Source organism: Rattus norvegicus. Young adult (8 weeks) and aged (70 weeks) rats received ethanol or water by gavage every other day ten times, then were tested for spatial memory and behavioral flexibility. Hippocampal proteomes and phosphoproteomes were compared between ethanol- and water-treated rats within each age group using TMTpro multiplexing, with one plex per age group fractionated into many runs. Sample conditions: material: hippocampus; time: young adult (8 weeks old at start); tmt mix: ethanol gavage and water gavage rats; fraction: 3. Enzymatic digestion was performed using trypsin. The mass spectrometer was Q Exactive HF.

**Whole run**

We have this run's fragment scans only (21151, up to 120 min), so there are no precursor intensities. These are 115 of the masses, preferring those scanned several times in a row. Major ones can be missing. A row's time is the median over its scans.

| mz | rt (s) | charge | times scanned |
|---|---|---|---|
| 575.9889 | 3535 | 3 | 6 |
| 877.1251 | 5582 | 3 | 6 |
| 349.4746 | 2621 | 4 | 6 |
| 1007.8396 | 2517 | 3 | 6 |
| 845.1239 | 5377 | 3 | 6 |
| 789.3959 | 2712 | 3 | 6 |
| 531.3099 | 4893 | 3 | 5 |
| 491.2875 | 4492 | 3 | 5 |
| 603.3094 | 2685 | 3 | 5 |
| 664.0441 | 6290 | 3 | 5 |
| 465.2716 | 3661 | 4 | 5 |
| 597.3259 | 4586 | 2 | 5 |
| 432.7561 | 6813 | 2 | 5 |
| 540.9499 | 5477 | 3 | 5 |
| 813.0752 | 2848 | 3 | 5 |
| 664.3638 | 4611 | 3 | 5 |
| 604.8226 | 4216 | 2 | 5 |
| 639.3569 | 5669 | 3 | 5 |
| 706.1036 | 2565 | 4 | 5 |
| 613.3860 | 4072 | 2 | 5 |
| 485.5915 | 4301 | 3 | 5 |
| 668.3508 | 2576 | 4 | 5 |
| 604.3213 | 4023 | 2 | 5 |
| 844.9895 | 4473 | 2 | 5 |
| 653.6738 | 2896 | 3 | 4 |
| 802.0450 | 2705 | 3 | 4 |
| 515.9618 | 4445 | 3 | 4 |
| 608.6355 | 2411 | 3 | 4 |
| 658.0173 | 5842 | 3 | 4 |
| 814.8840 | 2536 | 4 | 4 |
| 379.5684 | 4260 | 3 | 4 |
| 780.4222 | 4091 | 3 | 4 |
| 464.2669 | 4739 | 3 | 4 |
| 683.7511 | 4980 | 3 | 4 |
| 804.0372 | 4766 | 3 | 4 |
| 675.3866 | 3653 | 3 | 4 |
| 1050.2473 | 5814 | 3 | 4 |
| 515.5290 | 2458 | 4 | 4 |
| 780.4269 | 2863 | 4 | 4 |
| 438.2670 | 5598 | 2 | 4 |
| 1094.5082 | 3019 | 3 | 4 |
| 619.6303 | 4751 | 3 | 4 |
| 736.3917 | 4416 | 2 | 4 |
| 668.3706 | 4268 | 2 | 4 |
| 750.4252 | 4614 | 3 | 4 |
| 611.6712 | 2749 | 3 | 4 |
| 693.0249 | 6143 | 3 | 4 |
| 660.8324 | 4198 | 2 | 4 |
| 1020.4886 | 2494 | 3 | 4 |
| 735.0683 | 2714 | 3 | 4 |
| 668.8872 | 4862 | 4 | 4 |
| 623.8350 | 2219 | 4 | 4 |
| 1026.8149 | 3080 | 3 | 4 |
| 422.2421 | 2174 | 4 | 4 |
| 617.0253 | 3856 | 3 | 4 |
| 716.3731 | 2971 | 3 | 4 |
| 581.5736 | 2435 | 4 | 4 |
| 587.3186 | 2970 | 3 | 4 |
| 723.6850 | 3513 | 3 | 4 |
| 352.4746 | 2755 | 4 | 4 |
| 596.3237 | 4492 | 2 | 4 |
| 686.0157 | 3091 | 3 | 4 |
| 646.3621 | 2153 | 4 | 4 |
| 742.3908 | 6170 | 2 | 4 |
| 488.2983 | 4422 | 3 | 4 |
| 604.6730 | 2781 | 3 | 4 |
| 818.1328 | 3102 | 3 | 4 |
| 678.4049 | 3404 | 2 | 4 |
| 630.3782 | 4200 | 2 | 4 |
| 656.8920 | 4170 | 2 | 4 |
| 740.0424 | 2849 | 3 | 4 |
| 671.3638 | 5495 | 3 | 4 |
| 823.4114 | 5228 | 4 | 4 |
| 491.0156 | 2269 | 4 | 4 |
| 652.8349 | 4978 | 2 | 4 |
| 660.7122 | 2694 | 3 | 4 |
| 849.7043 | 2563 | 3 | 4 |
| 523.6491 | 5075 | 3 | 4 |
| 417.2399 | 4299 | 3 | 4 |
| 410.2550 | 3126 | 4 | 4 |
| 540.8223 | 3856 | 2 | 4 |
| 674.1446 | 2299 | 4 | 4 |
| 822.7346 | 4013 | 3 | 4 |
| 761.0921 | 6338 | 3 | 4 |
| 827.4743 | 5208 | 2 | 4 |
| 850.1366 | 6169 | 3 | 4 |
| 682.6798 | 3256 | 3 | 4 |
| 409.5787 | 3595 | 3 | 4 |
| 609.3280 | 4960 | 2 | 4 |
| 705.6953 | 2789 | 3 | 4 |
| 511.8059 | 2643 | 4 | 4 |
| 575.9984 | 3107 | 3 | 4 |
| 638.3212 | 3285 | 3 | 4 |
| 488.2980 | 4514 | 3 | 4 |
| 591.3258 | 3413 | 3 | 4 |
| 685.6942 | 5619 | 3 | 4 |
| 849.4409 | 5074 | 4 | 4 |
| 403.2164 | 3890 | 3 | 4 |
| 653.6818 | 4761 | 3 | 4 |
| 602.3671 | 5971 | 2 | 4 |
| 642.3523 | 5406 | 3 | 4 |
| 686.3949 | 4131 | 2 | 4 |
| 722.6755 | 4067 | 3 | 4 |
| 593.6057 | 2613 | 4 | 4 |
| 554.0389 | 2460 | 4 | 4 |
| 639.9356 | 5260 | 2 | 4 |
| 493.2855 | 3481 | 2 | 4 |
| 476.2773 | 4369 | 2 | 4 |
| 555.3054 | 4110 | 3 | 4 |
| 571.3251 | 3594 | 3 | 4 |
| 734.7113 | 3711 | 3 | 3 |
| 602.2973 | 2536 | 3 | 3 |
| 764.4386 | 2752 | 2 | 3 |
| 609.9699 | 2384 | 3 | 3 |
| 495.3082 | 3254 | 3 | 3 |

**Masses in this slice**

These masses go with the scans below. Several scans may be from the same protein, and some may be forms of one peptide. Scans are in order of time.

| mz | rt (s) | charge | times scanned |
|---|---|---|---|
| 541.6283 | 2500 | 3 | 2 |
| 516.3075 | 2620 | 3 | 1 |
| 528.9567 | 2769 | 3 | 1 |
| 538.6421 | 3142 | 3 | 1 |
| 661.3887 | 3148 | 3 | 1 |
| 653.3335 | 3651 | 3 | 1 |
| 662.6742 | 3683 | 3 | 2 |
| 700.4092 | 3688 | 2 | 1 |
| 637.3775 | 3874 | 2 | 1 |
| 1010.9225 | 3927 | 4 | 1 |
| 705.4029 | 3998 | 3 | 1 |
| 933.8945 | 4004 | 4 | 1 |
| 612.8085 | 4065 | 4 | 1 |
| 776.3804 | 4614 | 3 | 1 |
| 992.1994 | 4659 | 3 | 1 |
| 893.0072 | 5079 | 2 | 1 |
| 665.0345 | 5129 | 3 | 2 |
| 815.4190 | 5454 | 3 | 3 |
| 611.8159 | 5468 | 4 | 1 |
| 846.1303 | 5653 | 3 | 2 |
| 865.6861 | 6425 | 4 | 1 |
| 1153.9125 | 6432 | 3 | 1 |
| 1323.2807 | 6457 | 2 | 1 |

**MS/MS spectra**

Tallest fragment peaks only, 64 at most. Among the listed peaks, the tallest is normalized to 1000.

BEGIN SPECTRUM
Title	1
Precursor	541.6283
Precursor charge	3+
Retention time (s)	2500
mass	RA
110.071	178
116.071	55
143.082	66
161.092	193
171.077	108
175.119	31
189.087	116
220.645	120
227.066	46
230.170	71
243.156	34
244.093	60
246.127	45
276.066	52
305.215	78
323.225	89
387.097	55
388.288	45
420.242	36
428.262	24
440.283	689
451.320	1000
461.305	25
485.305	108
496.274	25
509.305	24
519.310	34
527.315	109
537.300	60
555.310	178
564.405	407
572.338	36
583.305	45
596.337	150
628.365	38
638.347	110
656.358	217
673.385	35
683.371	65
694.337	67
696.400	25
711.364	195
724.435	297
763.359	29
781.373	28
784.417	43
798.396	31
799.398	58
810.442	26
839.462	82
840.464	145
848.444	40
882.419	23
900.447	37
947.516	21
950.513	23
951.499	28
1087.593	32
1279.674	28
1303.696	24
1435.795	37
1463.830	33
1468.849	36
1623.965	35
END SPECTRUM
Peak labels: 451.320 y1; 564.405 y2; 724.435 y3; 839.462 y4; 656.358 b3; 784.417 b4; 638.347 b3-18; 882.419 b5-17; 628.365 a3; 305.215 cleaved tag
Rank 1: [TMTpro]-TSYQDC[Carbamidomethyl]IK[TMTpro]
How sure: very strong
From: Serotransferrin (Tf, P12346)

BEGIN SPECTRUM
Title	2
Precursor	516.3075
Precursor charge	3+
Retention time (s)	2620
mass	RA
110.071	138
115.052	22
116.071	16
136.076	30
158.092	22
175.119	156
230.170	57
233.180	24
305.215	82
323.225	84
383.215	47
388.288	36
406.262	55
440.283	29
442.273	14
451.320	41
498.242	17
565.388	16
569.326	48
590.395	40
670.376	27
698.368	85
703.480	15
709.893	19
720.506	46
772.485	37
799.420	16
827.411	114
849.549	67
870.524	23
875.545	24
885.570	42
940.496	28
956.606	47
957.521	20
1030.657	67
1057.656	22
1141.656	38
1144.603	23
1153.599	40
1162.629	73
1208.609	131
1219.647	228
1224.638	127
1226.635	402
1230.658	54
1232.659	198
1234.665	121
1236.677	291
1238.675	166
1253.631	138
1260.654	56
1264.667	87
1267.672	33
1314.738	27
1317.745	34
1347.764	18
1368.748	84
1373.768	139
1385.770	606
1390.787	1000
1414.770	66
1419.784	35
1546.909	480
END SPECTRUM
Peak labels: 175.119 y1; 720.506 y3; 849.549 y4; 1141.656 y6; 406.262 b1; 569.326 b2; 698.368 b3; 827.411 b4; 940.496 b5; 158.092 y1-17; 590.395 y2-17; 703.480 y3-17; 670.376 a3; 799.420 a4; 1546.909 precursor; 136.076 Imm-Y; 305.215 cleaved tag
Rank 1: [TMTpro]-TYEELK[TMTpro]R
How sure: strong
From: Protein sel-1 homolog 1 (Sel1l, Q80Z70)

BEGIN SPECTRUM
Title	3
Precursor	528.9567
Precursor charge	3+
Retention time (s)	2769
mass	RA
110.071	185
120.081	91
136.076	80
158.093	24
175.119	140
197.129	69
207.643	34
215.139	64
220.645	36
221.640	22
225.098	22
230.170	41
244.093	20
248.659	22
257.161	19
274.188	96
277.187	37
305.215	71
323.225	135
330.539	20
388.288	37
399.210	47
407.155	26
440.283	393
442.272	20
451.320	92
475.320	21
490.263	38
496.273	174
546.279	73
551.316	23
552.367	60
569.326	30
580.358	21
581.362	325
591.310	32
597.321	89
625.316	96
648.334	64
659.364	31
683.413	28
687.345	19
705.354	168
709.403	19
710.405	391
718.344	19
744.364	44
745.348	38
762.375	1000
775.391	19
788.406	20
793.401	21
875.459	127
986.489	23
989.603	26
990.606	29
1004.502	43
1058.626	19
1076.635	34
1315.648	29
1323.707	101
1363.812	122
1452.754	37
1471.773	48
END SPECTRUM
Peak labels: 175.119 y1; 274.188 y2; 490.263 y4; 591.310 y5; 648.334 y6; 705.354 y7; 762.375 y8; 875.459 y9; 1004.502 y10; 581.362 b2; 710.405 b3; 158.093 y1-17; 257.161 y2-17; 687.345 y7-18; 744.364 y8-18; 745.348 y8-17; 986.489 y10-18; 136.076 Imm-Y; 305.215 cleaved tag
Rank 1: [TMTpro]-LYEIGGGTSEVR
How sure: very strong
From: Isovaleryl-CoA dehydrogenase, mitochondrial (Ivd, P12007)
Probably co-isolated: [TMTpro]-HK[TMTpro]DSMDELFSHR (4+), giving 399.210 y3; 546.279 y4; 659.364 y5; 788.406 y6; 989.603 b3; 1076.635 b4

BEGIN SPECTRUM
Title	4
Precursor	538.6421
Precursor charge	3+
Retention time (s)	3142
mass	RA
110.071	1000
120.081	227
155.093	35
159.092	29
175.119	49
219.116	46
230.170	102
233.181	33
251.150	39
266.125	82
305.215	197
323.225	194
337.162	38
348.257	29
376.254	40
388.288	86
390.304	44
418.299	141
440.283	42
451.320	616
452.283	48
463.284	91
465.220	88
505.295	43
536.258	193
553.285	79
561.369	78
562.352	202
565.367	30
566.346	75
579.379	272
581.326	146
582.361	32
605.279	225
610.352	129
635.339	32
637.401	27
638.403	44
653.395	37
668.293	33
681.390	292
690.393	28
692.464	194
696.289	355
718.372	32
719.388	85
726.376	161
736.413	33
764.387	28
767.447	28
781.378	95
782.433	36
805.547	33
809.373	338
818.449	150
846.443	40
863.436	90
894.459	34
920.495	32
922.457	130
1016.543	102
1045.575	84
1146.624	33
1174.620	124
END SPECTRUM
Peak labels: 451.320 y1; 579.379 y2; 692.464 y3; 805.547 y4; 266.125 b2; 337.162 b3; 465.220 b4; 536.258 b5; 696.289 b6; 809.373 b7; 922.457 b8; 561.369 y2-18; 562.352 y2-17; 668.293 a6; 781.378 a7; 894.459 a8; 110.071 Imm-H; 305.215 cleaved tag
Rank 1: HQAQAC[Carbamidomethyl]LLLQK[TMTpro]
How sure: very strong
From: Myb-binding protein 1A (Mybbp1a, O35821)

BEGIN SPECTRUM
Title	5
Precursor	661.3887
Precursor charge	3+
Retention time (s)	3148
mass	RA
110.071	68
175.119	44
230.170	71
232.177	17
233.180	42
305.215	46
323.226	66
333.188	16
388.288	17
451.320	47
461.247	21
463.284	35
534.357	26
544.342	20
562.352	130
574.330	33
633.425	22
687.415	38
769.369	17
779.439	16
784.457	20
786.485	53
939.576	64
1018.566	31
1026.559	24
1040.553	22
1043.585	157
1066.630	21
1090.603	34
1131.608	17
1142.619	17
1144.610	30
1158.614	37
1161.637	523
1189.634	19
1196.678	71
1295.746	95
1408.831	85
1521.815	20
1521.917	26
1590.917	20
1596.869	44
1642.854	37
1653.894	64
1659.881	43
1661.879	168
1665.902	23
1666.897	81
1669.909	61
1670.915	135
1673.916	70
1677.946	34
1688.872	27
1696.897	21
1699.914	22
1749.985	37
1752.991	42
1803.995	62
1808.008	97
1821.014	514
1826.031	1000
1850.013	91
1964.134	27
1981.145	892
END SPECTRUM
Peak labels: 175.119 y1; 333.188 y3; 461.247 y4; 574.330 y5; 687.415 y6; 786.485 y7; 1043.585 y9; 1158.614 y10; 1590.917 y11; 939.576 b3; 1196.678 b5; 1295.746 b6; 1408.831 b7; 1521.917 b8; 1026.559 y9-17; 305.215 cleaved tag
Rank 1: [TMTpro]-SK[TMTpro]DQEVLLQTGR
How sure: very strong
From: Rap1 GTPase-GDP dissociation stimulator 1 (Rap1gds1, A0A0G2K1D2)

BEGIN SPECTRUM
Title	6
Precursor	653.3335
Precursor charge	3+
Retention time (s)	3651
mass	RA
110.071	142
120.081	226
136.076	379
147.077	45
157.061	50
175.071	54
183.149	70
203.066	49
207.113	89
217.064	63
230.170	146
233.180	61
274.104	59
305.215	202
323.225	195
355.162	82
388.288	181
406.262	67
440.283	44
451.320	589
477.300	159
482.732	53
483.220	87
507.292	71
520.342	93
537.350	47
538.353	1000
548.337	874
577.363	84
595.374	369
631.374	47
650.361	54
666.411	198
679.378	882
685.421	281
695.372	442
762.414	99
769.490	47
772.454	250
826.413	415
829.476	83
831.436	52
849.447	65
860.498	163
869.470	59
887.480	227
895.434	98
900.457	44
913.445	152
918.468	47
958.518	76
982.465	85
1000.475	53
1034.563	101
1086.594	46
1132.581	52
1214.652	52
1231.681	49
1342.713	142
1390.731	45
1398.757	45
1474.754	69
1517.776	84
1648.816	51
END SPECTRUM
Peak labels: 451.320 y1; 538.353 y2; 685.421 y3; 772.454 y4; 887.480 y5; 958.518 y6; 1132.581 y8; 406.262 b1; 477.300 b2; 548.337 b3; 679.378 b4; 826.413 b5; 913.445 b6; 1000.475 b7; 869.470 y5-18; 762.414 b5-64; 849.447 b6-64; 895.434 b6-18; 982.465 b7-18; 520.342 a3; 147.077 int(SS-28); 157.061 int(SS-18); 175.071 int(SS); 203.066 int(DS); 274.104 int(SAD); 120.081 Imm-F; 305.215 cleaved tag
Rank 1: [TMTpro]-TAAMM[Oxidation]SSADSFSK[TMTpro]
How sure: weak
Alternative assignments: [TMTpro]-TAAM[Oxidation]MSSADSFSK[TMTpro] - weak
From: Syntaxin-binding protein 5 (Stxbp5, Q9WU70)

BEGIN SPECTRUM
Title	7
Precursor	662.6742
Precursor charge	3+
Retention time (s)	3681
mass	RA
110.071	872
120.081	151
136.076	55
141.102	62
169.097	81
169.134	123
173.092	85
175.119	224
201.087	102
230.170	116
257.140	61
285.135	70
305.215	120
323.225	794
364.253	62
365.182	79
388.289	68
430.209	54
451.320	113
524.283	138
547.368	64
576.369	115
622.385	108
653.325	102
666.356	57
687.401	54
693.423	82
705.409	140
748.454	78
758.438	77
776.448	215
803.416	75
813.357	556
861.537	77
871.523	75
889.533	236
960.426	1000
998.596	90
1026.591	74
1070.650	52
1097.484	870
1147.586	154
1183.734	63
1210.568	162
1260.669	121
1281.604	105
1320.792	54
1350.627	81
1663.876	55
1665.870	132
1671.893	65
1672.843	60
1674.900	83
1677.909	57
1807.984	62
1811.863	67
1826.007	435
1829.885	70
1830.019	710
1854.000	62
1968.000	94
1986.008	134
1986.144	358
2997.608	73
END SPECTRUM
Peak labels: 175.119 y1; 524.283 y4; 653.325 y5; 813.357 y6; 960.426 y7; 1097.484 y8; 1210.568 y9; 1281.604 y10; 705.409 b4; 776.448 b5; 889.533 b6; 1026.591 b7; 1350.627 y11-18; 687.401 b4-18; 758.438 b5-18; 871.523 b6-18; 748.454 a5; 861.537 a6; 998.596 a7; 1986.008 precursor; 257.140 int(HF-28); 285.135 int(HF); 110.071 Imm-H; 120.081 Imm-F; 305.215 cleaved tag
Rank 1: [TMTpro]-EAISALHFC[Carbamidomethyl]ETFTR
How sure: very strong
From: Syntaxin-binding protein 5 (Stxbp5, Q9WU70)

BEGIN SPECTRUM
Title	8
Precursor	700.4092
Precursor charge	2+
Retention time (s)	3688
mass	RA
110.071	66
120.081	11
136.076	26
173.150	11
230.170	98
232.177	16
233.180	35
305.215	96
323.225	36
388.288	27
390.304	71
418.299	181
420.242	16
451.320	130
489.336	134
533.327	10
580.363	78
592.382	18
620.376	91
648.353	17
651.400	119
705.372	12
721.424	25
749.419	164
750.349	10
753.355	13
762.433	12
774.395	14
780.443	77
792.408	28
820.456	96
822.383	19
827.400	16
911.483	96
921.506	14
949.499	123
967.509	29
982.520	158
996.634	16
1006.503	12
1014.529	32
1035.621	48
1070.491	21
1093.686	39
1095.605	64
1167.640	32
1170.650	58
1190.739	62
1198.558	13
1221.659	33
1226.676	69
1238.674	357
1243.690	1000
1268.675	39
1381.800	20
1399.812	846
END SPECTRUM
Peak labels: 451.320 y1; 580.363 y2; 651.400 y3; 780.443 y4; 911.483 y5; 982.520 y6; 418.299 b1; 489.336 b2; 620.376 b3; 749.419 b4; 820.456 b5; 949.499 b6; 762.433 y4-18; 390.304 a1; 592.382 a3; 721.424 a4; 921.506 a6; 1399.812 precursor; 305.215 cleaved tag
Rank 1: [TMTpro]-LAMEAEK[TMTpro]
How sure: very strong
From: Voltage-dependent calcium channel subunit alpha-2/delta-1 (Cacna2d1, P54290)

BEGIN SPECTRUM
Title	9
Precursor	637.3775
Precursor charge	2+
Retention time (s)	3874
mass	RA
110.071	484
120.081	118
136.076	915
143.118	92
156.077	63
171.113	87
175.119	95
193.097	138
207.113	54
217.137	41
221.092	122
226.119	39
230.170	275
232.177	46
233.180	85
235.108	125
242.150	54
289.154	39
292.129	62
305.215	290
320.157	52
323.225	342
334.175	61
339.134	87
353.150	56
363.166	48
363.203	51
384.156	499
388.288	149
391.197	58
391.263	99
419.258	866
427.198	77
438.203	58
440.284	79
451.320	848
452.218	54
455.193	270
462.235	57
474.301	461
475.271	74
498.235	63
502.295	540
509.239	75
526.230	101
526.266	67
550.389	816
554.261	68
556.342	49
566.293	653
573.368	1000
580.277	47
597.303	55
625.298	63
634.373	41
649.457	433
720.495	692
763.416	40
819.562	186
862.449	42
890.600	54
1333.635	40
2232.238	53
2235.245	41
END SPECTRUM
Peak labels: 451.320 y1; 550.389 y2; 649.457 y3; 720.495 y4; 819.562 y5; 890.600 y6; 221.092 b2; 384.156 b3; 455.193 b4; 554.261 b5; 625.298 b6; 193.097 a2; 427.198 a4; 526.266 a5; 597.303 a6; 242.150 int(AVA); 334.175 int(YAV); 136.076 Imm-Y; 305.215 cleaved tag
Rank 1: GYYAVAVVK[TMTpro]
How sure: very strong
From: Serotransferrin (Tf, P12346)

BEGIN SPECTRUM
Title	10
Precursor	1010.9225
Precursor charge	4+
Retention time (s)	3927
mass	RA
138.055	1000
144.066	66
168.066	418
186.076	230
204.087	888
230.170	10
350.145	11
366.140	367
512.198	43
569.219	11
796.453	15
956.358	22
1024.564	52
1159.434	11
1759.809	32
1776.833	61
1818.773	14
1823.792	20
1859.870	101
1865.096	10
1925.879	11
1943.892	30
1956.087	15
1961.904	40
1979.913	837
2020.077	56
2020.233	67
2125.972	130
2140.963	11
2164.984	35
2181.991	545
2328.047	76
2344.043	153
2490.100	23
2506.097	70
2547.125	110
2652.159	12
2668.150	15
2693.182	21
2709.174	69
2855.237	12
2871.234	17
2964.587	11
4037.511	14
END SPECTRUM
Peak labels: -
Rank 1: no reliable match

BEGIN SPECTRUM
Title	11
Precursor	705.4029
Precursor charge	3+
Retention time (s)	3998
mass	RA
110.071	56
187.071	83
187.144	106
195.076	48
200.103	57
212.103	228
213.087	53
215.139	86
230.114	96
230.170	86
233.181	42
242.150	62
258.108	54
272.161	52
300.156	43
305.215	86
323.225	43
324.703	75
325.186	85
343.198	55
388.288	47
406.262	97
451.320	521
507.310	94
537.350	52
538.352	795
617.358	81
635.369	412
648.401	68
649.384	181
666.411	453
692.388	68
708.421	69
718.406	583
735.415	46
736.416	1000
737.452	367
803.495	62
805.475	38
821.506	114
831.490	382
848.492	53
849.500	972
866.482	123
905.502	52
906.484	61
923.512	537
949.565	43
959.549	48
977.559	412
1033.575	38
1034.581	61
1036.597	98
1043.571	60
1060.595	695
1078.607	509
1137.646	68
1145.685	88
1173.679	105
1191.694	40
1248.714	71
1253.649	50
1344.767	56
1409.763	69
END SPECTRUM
Peak labels: 451.320 y1; 538.352 y2; 666.411 y3; 737.452 y4; 923.512 y6; 1036.597 y7; 1137.646 y8; 406.262 b1; 507.310 b2; 635.369 b3; 736.416 b4; 849.500 b5; 977.559 b6; 1078.607 b7; 1191.694 b8; 1248.714 b9; 648.401 y3-18; 649.384 y3-17; 324.703 y3-18^2; 905.502 y6-18; 906.484 y6-17; 617.358 b3-18; 718.406 b4-18; 831.490 b5-18; 959.549 b6-18; 1060.595 b7-18; 1173.679 b8-18; 708.421 a4; 821.506 a5; 949.565 a6; 187.071 int(GE); 187.144 int(TL-28); 200.103 int(AQ); 212.103 int(TQ-18); 215.139 int(TL); 230.114 int(TQ); 242.150 int(LQ); 258.108 int(GEA); 272.161 int(TLG); 300.156 int(LGE); 325.186 int(QTL-18); 343.198 int(QTL); 305.215 cleaved tag
Rank 1: [TMTpro]-TTQTLQTLGEAQSK[TMTpro]
How sure: very strong
From: Myb-binding protein 1A (Mybbp1a, O35821)

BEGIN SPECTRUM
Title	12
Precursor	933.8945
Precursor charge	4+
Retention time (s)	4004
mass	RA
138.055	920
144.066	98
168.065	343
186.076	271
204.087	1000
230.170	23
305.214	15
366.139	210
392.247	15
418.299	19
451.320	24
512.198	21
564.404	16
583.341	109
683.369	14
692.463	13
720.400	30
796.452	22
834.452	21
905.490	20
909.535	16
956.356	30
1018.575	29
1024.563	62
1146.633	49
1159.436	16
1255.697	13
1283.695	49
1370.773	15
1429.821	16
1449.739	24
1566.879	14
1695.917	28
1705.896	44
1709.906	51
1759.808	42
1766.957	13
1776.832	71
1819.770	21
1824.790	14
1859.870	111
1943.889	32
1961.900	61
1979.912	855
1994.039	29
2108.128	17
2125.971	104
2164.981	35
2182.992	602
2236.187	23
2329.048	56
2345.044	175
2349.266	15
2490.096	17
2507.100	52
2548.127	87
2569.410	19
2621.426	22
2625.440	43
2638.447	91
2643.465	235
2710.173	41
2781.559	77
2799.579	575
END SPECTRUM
Peak labels: 392.247 b1; 683.369 b4; 796.452 b5; 909.535 b6; 1024.563 b7; 138.055 HexNAc fragment; 144.066 HexNAc fragment; 168.065 HexNAc-2H2O; 186.076 HexNAc-H2O; 204.087 HexNAc; 366.139 HexHexNAc; 512.198 HexHexNAcFuc; 1776.832 Y0; 1979.912 Y1; 2125.971 Y1+Fuc; 2182.992 Y2; 2329.048 Y2+Fuc; 2345.044 Y3; 2507.100 Y4; 305.214 cleaved tag
Rank 1: [TMTpro]-SFSGLLDC[Carbamidomethyl]GNC[Carbamidomethyl]SR with an N-glycan of about 1956 Da, composition not settled
How sure: strong
From: Voltage-dependent calcium channel subunit alpha-2/delta-1 (Cacna2d1, P54290)

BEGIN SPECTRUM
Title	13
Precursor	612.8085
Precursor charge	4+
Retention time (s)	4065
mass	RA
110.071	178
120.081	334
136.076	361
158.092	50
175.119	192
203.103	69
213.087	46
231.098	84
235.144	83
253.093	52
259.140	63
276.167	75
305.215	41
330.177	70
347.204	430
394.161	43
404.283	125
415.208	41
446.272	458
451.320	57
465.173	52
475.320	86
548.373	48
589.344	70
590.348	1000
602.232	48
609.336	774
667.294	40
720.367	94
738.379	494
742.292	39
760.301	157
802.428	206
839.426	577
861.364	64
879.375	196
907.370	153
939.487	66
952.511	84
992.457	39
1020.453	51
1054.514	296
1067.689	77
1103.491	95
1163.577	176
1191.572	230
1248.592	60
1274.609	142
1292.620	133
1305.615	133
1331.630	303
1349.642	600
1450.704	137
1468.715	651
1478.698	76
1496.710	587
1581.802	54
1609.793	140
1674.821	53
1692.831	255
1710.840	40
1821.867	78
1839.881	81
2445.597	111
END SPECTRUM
Peak labels: 175.119 y1; 276.167 y2; 347.204 y3; 446.272 y4; 609.336 y5; 738.379 y6; 839.426 y7; 952.511 y8; 404.283 b1; 475.320 b2; 590.348 b3; 802.428 b5; 939.487 b6; 1054.514 b7; 1191.572 b8; 1292.620 b9; 1349.642 b10; 1496.710 b11; 1609.793 b12; 1710.840 b13; 1839.881 b14; 158.092 y1-17; 259.140 y2-17; 330.177 y3-17; 720.367 y6-18; 1274.609 b9-18; 1331.630 b10-18; 1478.698 b11-18; 1692.831 b13-18; 1821.867 b14-18; 1163.577 a8; 1468.715 a11; 1581.802 a12; 203.103 int(TE-28); 213.087 int(DP); 231.098 int(TE); 253.093 int(DH); 394.161 int(TEY); 465.173 int(DPDH); 602.232 int(PDHDH); 110.071 Imm-H; 120.081 Imm-F; 136.076 Imm-Y; 305.215 cleaved tag
Rank 1: [TMTpro]-VADPDHDHTGFLTEYVATR
How sure: very strong
From: Mitogen-activated protein kinase 1 (Mapk1, P63086)

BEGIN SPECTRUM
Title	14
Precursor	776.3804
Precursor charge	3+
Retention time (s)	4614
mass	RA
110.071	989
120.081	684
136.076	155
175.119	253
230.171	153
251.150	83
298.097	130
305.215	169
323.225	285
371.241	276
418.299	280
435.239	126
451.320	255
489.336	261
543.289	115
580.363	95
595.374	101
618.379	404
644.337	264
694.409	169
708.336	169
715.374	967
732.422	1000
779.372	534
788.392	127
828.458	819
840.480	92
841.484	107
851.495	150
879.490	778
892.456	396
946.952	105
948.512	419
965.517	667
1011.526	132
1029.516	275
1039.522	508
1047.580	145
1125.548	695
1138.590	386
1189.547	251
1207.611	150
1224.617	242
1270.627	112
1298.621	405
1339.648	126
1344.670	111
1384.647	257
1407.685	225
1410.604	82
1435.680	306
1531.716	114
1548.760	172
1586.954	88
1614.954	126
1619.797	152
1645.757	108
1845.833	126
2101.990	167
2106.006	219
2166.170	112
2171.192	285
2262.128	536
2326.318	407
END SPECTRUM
Peak labels: 175.119 y1; 435.239 y3; 708.336 y6; 779.372 y7; 892.456 y8; 1029.516 y9; 1189.547 y10; 418.299 b1; 489.336 b2; 618.379 b3; 732.422 b4; 879.490 b5; 1039.522 b6; 1138.590 b7; 1298.621 b8; 1435.680 b9; 1548.760 b10; 1619.797 b11; 946.952 b14^2; 371.241 y3-64; 543.289 y5-64; 644.337 y6-64; 715.374 y7-64; 828.458 y8-64; 965.517 y9-64; 1125.548 y10-64; 1224.617 y11-64; 1384.647 y12-64; 1531.716 y13-64; 1645.757 y14-64; 1845.833 y16-64; 851.495 a5; 1011.526 a6; 1270.627 a8; 1407.685 a9; 251.150 int(HL); 298.097 int(C[Carbamidomethyl]H); 110.071 Imm-H; 120.081 Imm-F; 305.215 cleaved tag
Rank 1: [TMTpro]-LAENFC[Carbamidomethyl]VC[Carbamidomethyl]HLATGDM[Oxidation]LR
How sure: very strong
From: Adenylate kinase 2, mitochondrial (Ak2, P29410)

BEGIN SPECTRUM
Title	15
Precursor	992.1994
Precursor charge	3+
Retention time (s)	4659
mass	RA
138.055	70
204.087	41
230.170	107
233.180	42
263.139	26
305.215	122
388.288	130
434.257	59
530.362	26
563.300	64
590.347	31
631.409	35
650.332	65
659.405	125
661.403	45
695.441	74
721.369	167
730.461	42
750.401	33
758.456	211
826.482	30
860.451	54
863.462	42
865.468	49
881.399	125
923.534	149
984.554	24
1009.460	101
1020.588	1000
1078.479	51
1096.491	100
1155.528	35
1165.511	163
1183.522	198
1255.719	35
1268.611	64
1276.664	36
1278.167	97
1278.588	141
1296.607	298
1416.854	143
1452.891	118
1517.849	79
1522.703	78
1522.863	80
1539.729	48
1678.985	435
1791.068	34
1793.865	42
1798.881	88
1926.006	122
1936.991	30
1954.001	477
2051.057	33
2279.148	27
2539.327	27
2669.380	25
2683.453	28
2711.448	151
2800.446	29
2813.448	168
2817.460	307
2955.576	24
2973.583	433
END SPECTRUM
Peak labels: 263.139 y2; 695.441 y3; 826.482 y4; 923.534 y5; 1020.588 y6; 1452.891 y7; 1678.985 y9; 434.257 b1; 563.300 b2; 650.332 b3; 721.369 b4; 881.399 b5; 1009.460 b6; 1096.491 b7; 1183.522 b8; 1296.607 b9; 1522.703 b11; 1078.479 b7-18; 1165.511 b8-18; 1278.588 b9-18; 1936.991 b12-18; 1155.528 a8; 1268.611 a9; 530.362 int(K[TMTpro]P); 659.405 int(PEK[TMTpro]); 661.403 int(PMK[TMTpro]); 758.456 int(K[TMTpro]PPM); 984.554 int(PEK[TMTpro]PPM); 305.215 cleaved tag
Rank 1: [TMTpro]-EESAC[Carbamidomethyl]QSSLPEK[TMTpro]PPMK[TMTpro]PF
How sure: very strong
From: Immunoglobulin-binding protein 1 (Igbp1, O08836)

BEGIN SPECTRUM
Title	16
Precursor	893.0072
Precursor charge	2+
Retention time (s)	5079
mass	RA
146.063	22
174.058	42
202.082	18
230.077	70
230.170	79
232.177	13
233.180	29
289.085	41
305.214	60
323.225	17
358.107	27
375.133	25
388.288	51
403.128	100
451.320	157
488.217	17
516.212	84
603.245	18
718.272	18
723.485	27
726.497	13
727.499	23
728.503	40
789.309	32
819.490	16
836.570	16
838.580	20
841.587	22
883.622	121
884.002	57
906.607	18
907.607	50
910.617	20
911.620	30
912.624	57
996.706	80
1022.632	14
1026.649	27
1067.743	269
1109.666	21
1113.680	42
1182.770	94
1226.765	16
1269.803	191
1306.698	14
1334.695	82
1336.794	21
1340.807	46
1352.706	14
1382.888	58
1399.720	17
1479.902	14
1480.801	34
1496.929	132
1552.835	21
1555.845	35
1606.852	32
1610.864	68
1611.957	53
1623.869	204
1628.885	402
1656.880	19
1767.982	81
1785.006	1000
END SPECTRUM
Peak labels: 451.320 y1; 883.622 y2; 996.706 y3; 1067.743 y4; 1182.770 y5; 1269.803 y6; 1382.888 y7; 1496.929 y8; 1611.957 y9; 174.058 b1; 289.085 b2; 403.128 b3; 516.212 b4; 603.245 b5; 718.272 b6; 789.309 b7; 1334.695 b9; 1479.902 y8-17; 146.063 a1; 375.133 a3; 488.217 a4; 1306.698 a9; 884.002 precursor-18^2; 1785.006 precursor; 305.214 cleaved tag
Rank 1: [Acetyl]-MDNLSDALK[TMTpro]K[TMTpro]
How sure: very strong
From: Rap1 GTPase-GDP dissociation stimulator 1 (Rap1gds1, A0A0G2K1D2)

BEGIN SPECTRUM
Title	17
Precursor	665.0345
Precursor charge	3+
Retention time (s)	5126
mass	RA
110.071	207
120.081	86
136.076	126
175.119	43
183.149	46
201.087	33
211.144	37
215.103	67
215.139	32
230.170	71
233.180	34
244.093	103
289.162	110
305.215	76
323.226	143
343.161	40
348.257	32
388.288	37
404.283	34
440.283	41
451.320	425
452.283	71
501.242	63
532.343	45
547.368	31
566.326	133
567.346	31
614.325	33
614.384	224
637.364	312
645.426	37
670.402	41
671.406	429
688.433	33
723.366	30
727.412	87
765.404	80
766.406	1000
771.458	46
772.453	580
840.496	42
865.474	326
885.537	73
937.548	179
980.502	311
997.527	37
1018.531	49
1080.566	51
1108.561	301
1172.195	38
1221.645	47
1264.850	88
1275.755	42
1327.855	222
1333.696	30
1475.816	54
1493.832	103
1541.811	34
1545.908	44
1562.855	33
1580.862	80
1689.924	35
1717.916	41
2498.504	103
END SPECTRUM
Peak labels: 451.320 y1; 614.384 y2; 671.406 y3; 772.453 y4; 885.537 y5; 1541.811 y11; 452.283 b1; 566.326 b2; 637.364 b3; 766.406 b4; 865.474 b5; 980.502 b6; 1108.561 b7; 1221.645 b8; 1080.566 a7; 201.087 int(AE); 215.103 int(VD); 215.139 int(IT); 244.093 int(DQ); 343.161 int(VDQ); 120.081 Imm-F; 136.076 Imm-Y; 305.215 cleaved tag
Rank 1: [TMTpro]-FNAEVDQITGYK[TMTpro]
How sure: very strong
From: cGMP-specific 3',5'-cyclic phosphodiesterase (Pde5a, O54735)

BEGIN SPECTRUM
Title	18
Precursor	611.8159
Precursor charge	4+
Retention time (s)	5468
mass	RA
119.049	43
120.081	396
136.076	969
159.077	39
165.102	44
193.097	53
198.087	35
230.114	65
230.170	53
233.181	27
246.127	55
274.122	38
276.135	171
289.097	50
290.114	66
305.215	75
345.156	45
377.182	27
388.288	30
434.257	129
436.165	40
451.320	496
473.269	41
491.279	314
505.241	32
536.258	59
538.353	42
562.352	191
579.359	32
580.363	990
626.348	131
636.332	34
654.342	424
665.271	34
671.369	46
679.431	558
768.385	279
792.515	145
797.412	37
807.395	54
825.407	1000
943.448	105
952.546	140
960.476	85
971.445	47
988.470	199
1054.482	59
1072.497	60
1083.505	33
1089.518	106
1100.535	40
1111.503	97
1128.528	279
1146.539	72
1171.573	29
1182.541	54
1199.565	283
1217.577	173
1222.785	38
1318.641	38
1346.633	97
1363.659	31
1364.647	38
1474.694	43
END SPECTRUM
Peak labels: 451.320 y1; 580.363 y2; 679.431 y3; 792.515 y4; 952.546 y5; 434.257 b1; 491.279 b2; 654.342 b3; 768.385 b4; 825.407 b5; 988.470 b6; 1089.518 b7; 1146.539 b8; 1217.577 b9; 1364.647 b10; 562.352 y2-18; 473.269 b2-18; 636.332 b3-18; 807.395 b5-18; 971.445 b6-17; 1072.497 b7-17; 1128.528 b8-18; 1199.565 b9-18; 1346.633 b10-18; 1474.694 b11-18; 626.348 a3; 797.412 a5; 960.476 a6; 159.077 int(TG); 230.114 int(TGA); 246.127 int(C[Carbamidomethyl]L-28); 274.122 int(C[Carbamidomethyl]L); 276.135 int(FQ); 289.097 int(QC[Carbamidomethyl]); 377.182 int(TGAF); 436.165 int(FQC[Carbamidomethyl]); 120.081 Imm-F; 136.076 Imm-Y; 305.215 cleaved tag
Rank 1: [TMTpro]-EGYNGYTGAFQC[Carbamidomethyl]LVEK[TMTpro]
How sure: very strong
From: Serotransferrin (Tf, P12346)

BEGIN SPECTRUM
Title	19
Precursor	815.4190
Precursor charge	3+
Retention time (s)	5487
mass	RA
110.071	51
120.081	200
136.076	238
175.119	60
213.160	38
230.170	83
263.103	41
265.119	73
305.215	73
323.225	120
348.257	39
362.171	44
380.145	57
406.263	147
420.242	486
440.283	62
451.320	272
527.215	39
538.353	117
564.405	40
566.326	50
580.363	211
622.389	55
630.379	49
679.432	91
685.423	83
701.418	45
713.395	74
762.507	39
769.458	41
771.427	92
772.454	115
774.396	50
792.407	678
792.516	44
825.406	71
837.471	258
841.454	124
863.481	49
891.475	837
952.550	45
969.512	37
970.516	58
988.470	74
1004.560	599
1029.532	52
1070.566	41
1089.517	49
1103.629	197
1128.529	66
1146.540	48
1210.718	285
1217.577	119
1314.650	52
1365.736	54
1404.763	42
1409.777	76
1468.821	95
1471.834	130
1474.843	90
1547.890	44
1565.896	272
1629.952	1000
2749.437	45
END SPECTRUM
Same neutral mass as scan 18, at another charge and at about the same time. Shared peaks include that scan's b7, b8, b9, y1, y2, y3, y4 and y5.
Peak labels: 451.320 y1; 580.363 y2; 679.432 y3; 792.516 y4; 952.550 y5; 825.406 b5; 988.470 b6; 1089.517 b7; 1146.540 b8; 1217.577 b9; 1128.529 b8-18; 406.263 a1; 120.081 Imm-F; 136.076 Imm-Y; 305.215 cleaved tag
Rank 1: [TMTpro]-EGYNGYTGAFQC[Carbamidomethyl]LVEK[TMTpro]
How sure: very strong
From: Serotransferrin (Tf, P12346)

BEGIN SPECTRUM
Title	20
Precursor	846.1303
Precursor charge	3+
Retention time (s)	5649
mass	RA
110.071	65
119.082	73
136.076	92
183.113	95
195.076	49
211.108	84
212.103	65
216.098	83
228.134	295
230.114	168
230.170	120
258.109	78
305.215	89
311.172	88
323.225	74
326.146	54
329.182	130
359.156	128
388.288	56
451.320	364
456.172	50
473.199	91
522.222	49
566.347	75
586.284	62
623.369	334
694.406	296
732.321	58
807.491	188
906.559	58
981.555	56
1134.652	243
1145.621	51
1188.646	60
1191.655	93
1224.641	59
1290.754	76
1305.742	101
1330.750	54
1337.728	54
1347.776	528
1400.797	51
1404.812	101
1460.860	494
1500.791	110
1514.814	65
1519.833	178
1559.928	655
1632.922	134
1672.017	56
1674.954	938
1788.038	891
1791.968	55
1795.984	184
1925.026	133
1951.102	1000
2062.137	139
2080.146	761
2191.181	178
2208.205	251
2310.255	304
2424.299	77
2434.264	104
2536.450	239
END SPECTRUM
Peak labels: 451.320 y1; 566.347 y2; 623.369 y3; 694.406 y4; 807.491 y5; 906.559 y6; 1134.652 y8; 1290.754 y9; 1347.776 y10; 1460.860 y11; 1559.928 y12; 1674.954 y13; 1788.038 y14; 1951.102 y15; 2080.146 y16; 2208.205 y17; 228.134 b2; 329.182 b3; 586.284 b5; 1330.750 y10-17; 2062.137 y16-18; 2191.181 y17-17; 211.108 b2-17; 311.172 b3-18; 732.321 b6-17; 212.103 int(TQ-18); 216.098 int(NT); 230.114 int(TQ); 258.109 int(QE); 359.156 int(TQE); 473.199 int(NTQE); 522.222 int(TQEY); 136.076 Imm-Y; 305.215 cleaved tag
Rank 1: INTQEYLDVLGRPMVLAGDK[TMTpro]
How sure: very strong
From: Voltage-dependent calcium channel subunit alpha-2/delta-1 (Cacna2d1, P54290)

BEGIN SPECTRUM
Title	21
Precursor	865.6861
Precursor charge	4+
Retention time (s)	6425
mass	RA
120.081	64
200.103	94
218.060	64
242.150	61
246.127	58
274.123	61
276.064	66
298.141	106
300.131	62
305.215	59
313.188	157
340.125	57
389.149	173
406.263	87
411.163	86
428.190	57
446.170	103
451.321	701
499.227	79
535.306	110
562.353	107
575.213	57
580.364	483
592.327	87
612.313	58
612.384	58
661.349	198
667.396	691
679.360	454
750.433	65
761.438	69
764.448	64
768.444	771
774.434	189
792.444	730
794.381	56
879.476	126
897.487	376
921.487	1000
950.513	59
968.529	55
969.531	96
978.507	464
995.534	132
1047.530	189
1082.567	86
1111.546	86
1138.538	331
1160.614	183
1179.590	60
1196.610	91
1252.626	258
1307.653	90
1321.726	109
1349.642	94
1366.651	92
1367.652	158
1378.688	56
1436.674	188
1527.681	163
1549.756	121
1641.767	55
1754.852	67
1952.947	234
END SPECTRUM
Peak labels: 451.321 y1; 580.364 y2; 667.396 y3; 768.444 y4; 897.487 y5; 968.529 y6; 1082.567 y7; 1196.610 y8; 406.263 b1; 535.306 b2; 592.327 b3; 679.360 b4; 792.444 b5; 921.487 b6; 978.507 b7; 1138.538 b8; 1366.651 b10; 562.353 y2-18; 750.433 y4-18; 879.476 y5-18; 950.513 y6-18; 1179.590 y8-17; 1307.653 y9-17; 1378.688 y10-17; 661.349 b4-18; 774.434 b5-18; 764.448 a5; 200.103 int(QA); 218.060 int(GC[Carbamidomethyl]); 242.150 int(LQ); 246.127 int(C[Carbamidomethyl]L-28); 274.123 int(C[Carbamidomethyl]L); 276.064 int(DC[Carbamidomethyl]); 300.131 int(NNA); 313.188 int(LQA); 389.149 int(C[Carbamidomethyl]LD); 428.190 int(AQNN); 446.170 int(GC[Carbamidomethyl]LD); 305.215 cleaved tag
Rank 1: [TMTpro]-TEGSLEGC[Carbamidomethyl]LDC[Carbamidomethyl]LLQALAQNNAETSEK[TMTpro]
How sure: very strong
From: Rap1 GTPase-GDP dissociation stimulator 1 (Rap1gds1, A0A0G2K1D2)

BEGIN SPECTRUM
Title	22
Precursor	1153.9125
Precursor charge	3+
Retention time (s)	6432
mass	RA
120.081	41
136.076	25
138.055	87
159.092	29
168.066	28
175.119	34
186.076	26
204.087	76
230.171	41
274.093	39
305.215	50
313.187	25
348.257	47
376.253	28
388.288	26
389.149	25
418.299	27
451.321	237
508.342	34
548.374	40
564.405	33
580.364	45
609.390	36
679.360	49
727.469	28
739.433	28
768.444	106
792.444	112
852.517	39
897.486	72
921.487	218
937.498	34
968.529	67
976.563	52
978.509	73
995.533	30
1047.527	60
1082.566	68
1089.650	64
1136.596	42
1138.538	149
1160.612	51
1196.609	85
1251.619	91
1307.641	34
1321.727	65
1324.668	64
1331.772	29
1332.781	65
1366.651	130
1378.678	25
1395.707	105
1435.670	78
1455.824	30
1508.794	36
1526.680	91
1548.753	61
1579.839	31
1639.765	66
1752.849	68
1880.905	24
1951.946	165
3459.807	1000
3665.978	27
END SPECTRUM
Same neutral mass as scan 21, at another charge and at about the same time. The peaks in common include that scan's b10, y1, y2, y4, y5, y6, y7 and y8.
Peak labels: 451.321 y1; 580.364 y2; 768.444 y4; 897.486 y5; 968.529 y6; 1082.566 y7; 1196.609 y8; 1324.668 y9; 1395.707 y10; 1508.794 y11; 1579.839 y12; 679.360 b4; 792.444 b5; 921.487 b6; 978.509 b7; 1138.538 b8; 1251.619 b9; 1366.651 b10; 1526.680 b11; 1639.765 b12; 1752.849 b13; 1880.905 b14; 1951.946 b15; 1307.641 y9-17; 1378.678 y10-17; 313.187 int(LQA); 389.149 int(C[Carbamidomethyl]LD); 305.215 cleaved tag
Rank 1: [TMTpro]-TEGSLEGC[Carbamidomethyl]LDC[Carbamidomethyl]LLQALAQNNAETSEK[TMTpro]
How sure: very strong
From: Rap1 GTPase-GDP dissociation stimulator 1 (Rap1gds1, A0A0G2K1D2)

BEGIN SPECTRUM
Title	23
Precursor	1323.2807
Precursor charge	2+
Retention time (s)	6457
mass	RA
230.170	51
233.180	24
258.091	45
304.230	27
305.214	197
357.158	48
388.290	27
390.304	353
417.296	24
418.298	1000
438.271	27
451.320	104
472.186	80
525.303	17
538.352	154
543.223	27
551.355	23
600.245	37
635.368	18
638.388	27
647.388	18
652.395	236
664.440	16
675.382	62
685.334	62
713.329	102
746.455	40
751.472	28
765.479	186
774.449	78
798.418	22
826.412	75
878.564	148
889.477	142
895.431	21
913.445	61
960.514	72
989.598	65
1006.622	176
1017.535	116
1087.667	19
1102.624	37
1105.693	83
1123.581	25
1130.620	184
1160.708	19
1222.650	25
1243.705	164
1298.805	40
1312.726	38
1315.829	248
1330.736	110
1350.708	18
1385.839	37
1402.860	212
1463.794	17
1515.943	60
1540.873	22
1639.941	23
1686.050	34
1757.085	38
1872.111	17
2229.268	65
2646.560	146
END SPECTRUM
Peak labels: 451.320 y1; 538.352 y2; 652.395 y3; 765.479 y4; 878.564 y5; 1006.622 y6; 1105.693 y7; 1315.829 y9; 1402.860 y10; 1515.943 y11; 1686.050 y13; 1757.085 y14; 1872.111 y15; 418.298 b1; 675.382 b3; 774.449 b4; 889.477 b5; 960.514 b6; 1017.535 b7; 1130.620 b8; 1243.705 b9; 1330.736 b10; 1540.873 b12; 1639.941 b13; 635.368 y3-17; 989.598 y6-17; 1298.805 y9-17; 1385.839 y10-17; 1312.726 b10-18; 390.304 a1; 647.388 a3; 746.455 a4; 1102.624 a8; 258.091 int(PC[Carbamidomethyl]); 357.158 int(PC[Carbamidomethyl]V); 438.271 int(PLVQ); 472.186 int(PC[Carbamidomethyl]VD); 543.223 int(PC[Carbamidomethyl]VDA); 551.355 int(PLVQL); 600.245 int(PC[Carbamidomethyl]VDAG); 664.440 int(PLVQLL); 305.214 cleaved tag
Rank 1: [TMTpro]-IPC[Carbamidomethyl]VDAGLISPLVQLLNSK[TMTpro]
How sure: very strong
From: Rap1 GTPase-GDP dissociation stimulator 1 (Rap1gds1, A0A0G2K1D2)

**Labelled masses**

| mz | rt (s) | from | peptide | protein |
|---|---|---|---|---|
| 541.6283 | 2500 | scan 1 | [TMTpro]-TSYQDC[Carbamidomethyl]IK[TMTpro] | Tf |
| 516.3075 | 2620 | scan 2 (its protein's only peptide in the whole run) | [TMTpro]-TYEELK[TMTpro]R | Sel1l (rests on one peptide) |
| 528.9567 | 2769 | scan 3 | [TMTpro]-LYEIGGGTSEVR | Ivd |
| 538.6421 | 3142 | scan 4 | HQAQAC[Carbamidomethyl]LLLQK[TMTpro] | Mybbp1a |
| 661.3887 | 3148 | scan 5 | [TMTpro]-SK[TMTpro]DQEVLLQTGR | Rap1gds1 |
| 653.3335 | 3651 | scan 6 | [TMTpro]-TAAMM[Oxidation]SSADSFSK[TMTpro] (site uncertain) | Stxbp5 |
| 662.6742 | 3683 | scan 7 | [TMTpro]-EAISALHFC[Carbamidomethyl]ETFTR | Stxbp5 |
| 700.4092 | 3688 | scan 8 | [TMTpro]-LAMEAEK[TMTpro] | Cacna2d1 |
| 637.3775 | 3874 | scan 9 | GYYAVAVVK[TMTpro] | Tf |
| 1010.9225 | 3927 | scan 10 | unknown | - |
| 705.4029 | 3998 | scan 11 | [TMTpro]-TTQTLQTLGEAQSK[TMTpro] | Mybbp1a |
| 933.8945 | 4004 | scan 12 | [TMTpro]-SFSGLLDC[Carbamidomethyl]GNC[Carbamidomethyl]SR plus an N-glycan near 1956 Da; its composition is open | Cacna2d1 |
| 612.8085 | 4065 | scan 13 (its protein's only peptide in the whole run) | [TMTpro]-VADPDHDHTGFLTEYVATR | Mapk1 (rests on one peptide) |
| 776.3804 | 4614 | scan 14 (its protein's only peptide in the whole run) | [TMTpro]-LAENFC[Carbamidomethyl]VC[Carbamidomethyl]HLATGDM[Oxidation]LR | Ak2 (rests on one peptide) |
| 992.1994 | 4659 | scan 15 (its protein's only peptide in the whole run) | [TMTpro]-EESAC[Carbamidomethyl]QSSLPEK[TMTpro]PPMK[TMTpro]PF | Igbp1 (rests on one peptide) |
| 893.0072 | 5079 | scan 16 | [Acetyl]-MDNLSDALK[TMTpro]K[TMTpro] | Rap1gds1 |
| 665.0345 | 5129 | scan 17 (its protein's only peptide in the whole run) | [TMTpro]-FNAEVDQITGYK[TMTpro] | Pde5a (rests on one peptide) |
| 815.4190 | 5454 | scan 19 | [TMTpro]-EGYNGYTGAFQC[Carbamidomethyl]LVEK[TMTpro] | Tf |
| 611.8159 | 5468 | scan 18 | [TMTpro]-EGYNGYTGAFQC[Carbamidomethyl]LVEK[TMTpro] | Tf |
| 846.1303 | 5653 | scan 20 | INTQEYLDVLGRPMVLAGDK[TMTpro] | Cacna2d1 |
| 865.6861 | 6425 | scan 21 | [TMTpro]-TEGSLEGC[Carbamidomethyl]LDC[Carbamidomethyl]LLQALAQNNAETSEK[TMTpro] | Rap1gds1 |
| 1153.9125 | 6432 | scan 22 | [TMTpro]-TEGSLEGC[Carbamidomethyl]LDC[Carbamidomethyl]LLQALAQNNAETSEK[TMTpro] | Rap1gds1 |
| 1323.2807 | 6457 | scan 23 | [TMTpro]-IPC[Carbamidomethyl]VDAGLISPLVQLLNSK[TMTpro] | Rap1gds1 |

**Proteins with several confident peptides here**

- Scans 1, 9, 18 and 19: 3 peptides of Serotransferrin (Tf, P12346). These scans cover residues 62-69, 446-454 and 531-546 of its 698 residues.
- Scans 4 and 11: 2 peptides of Myb-binding protein 1A (Mybbp1a, O35821). These scans cover residues 1025-1035 and 1062-1075 of its 1344 residues.
- Scans 5, 16, 21, 22 and 23: 4 peptides of Rap1 GTPase-GDP dissociation stimulator 1 (Rap1gds1, A0A0G2K1D2). These scans cover residues 1-10, 19-44 and 83-111 of its 607 residues.
- Scans 6 and 7: 2 peptides of Syntaxin-binding protein 5 (Stxbp5, Q9WU70). These scans cover residues 793-806 and 1123-1135 of its 1152 residues.
- Scans 8, 12 and 20: 3 peptides of Voltage-dependent calcium channel subunit alpha-2/delta-1 (Cacna2d1, P54290). These scans cover residues 100-106, 420-439 and 977-989 of its 1091 residues.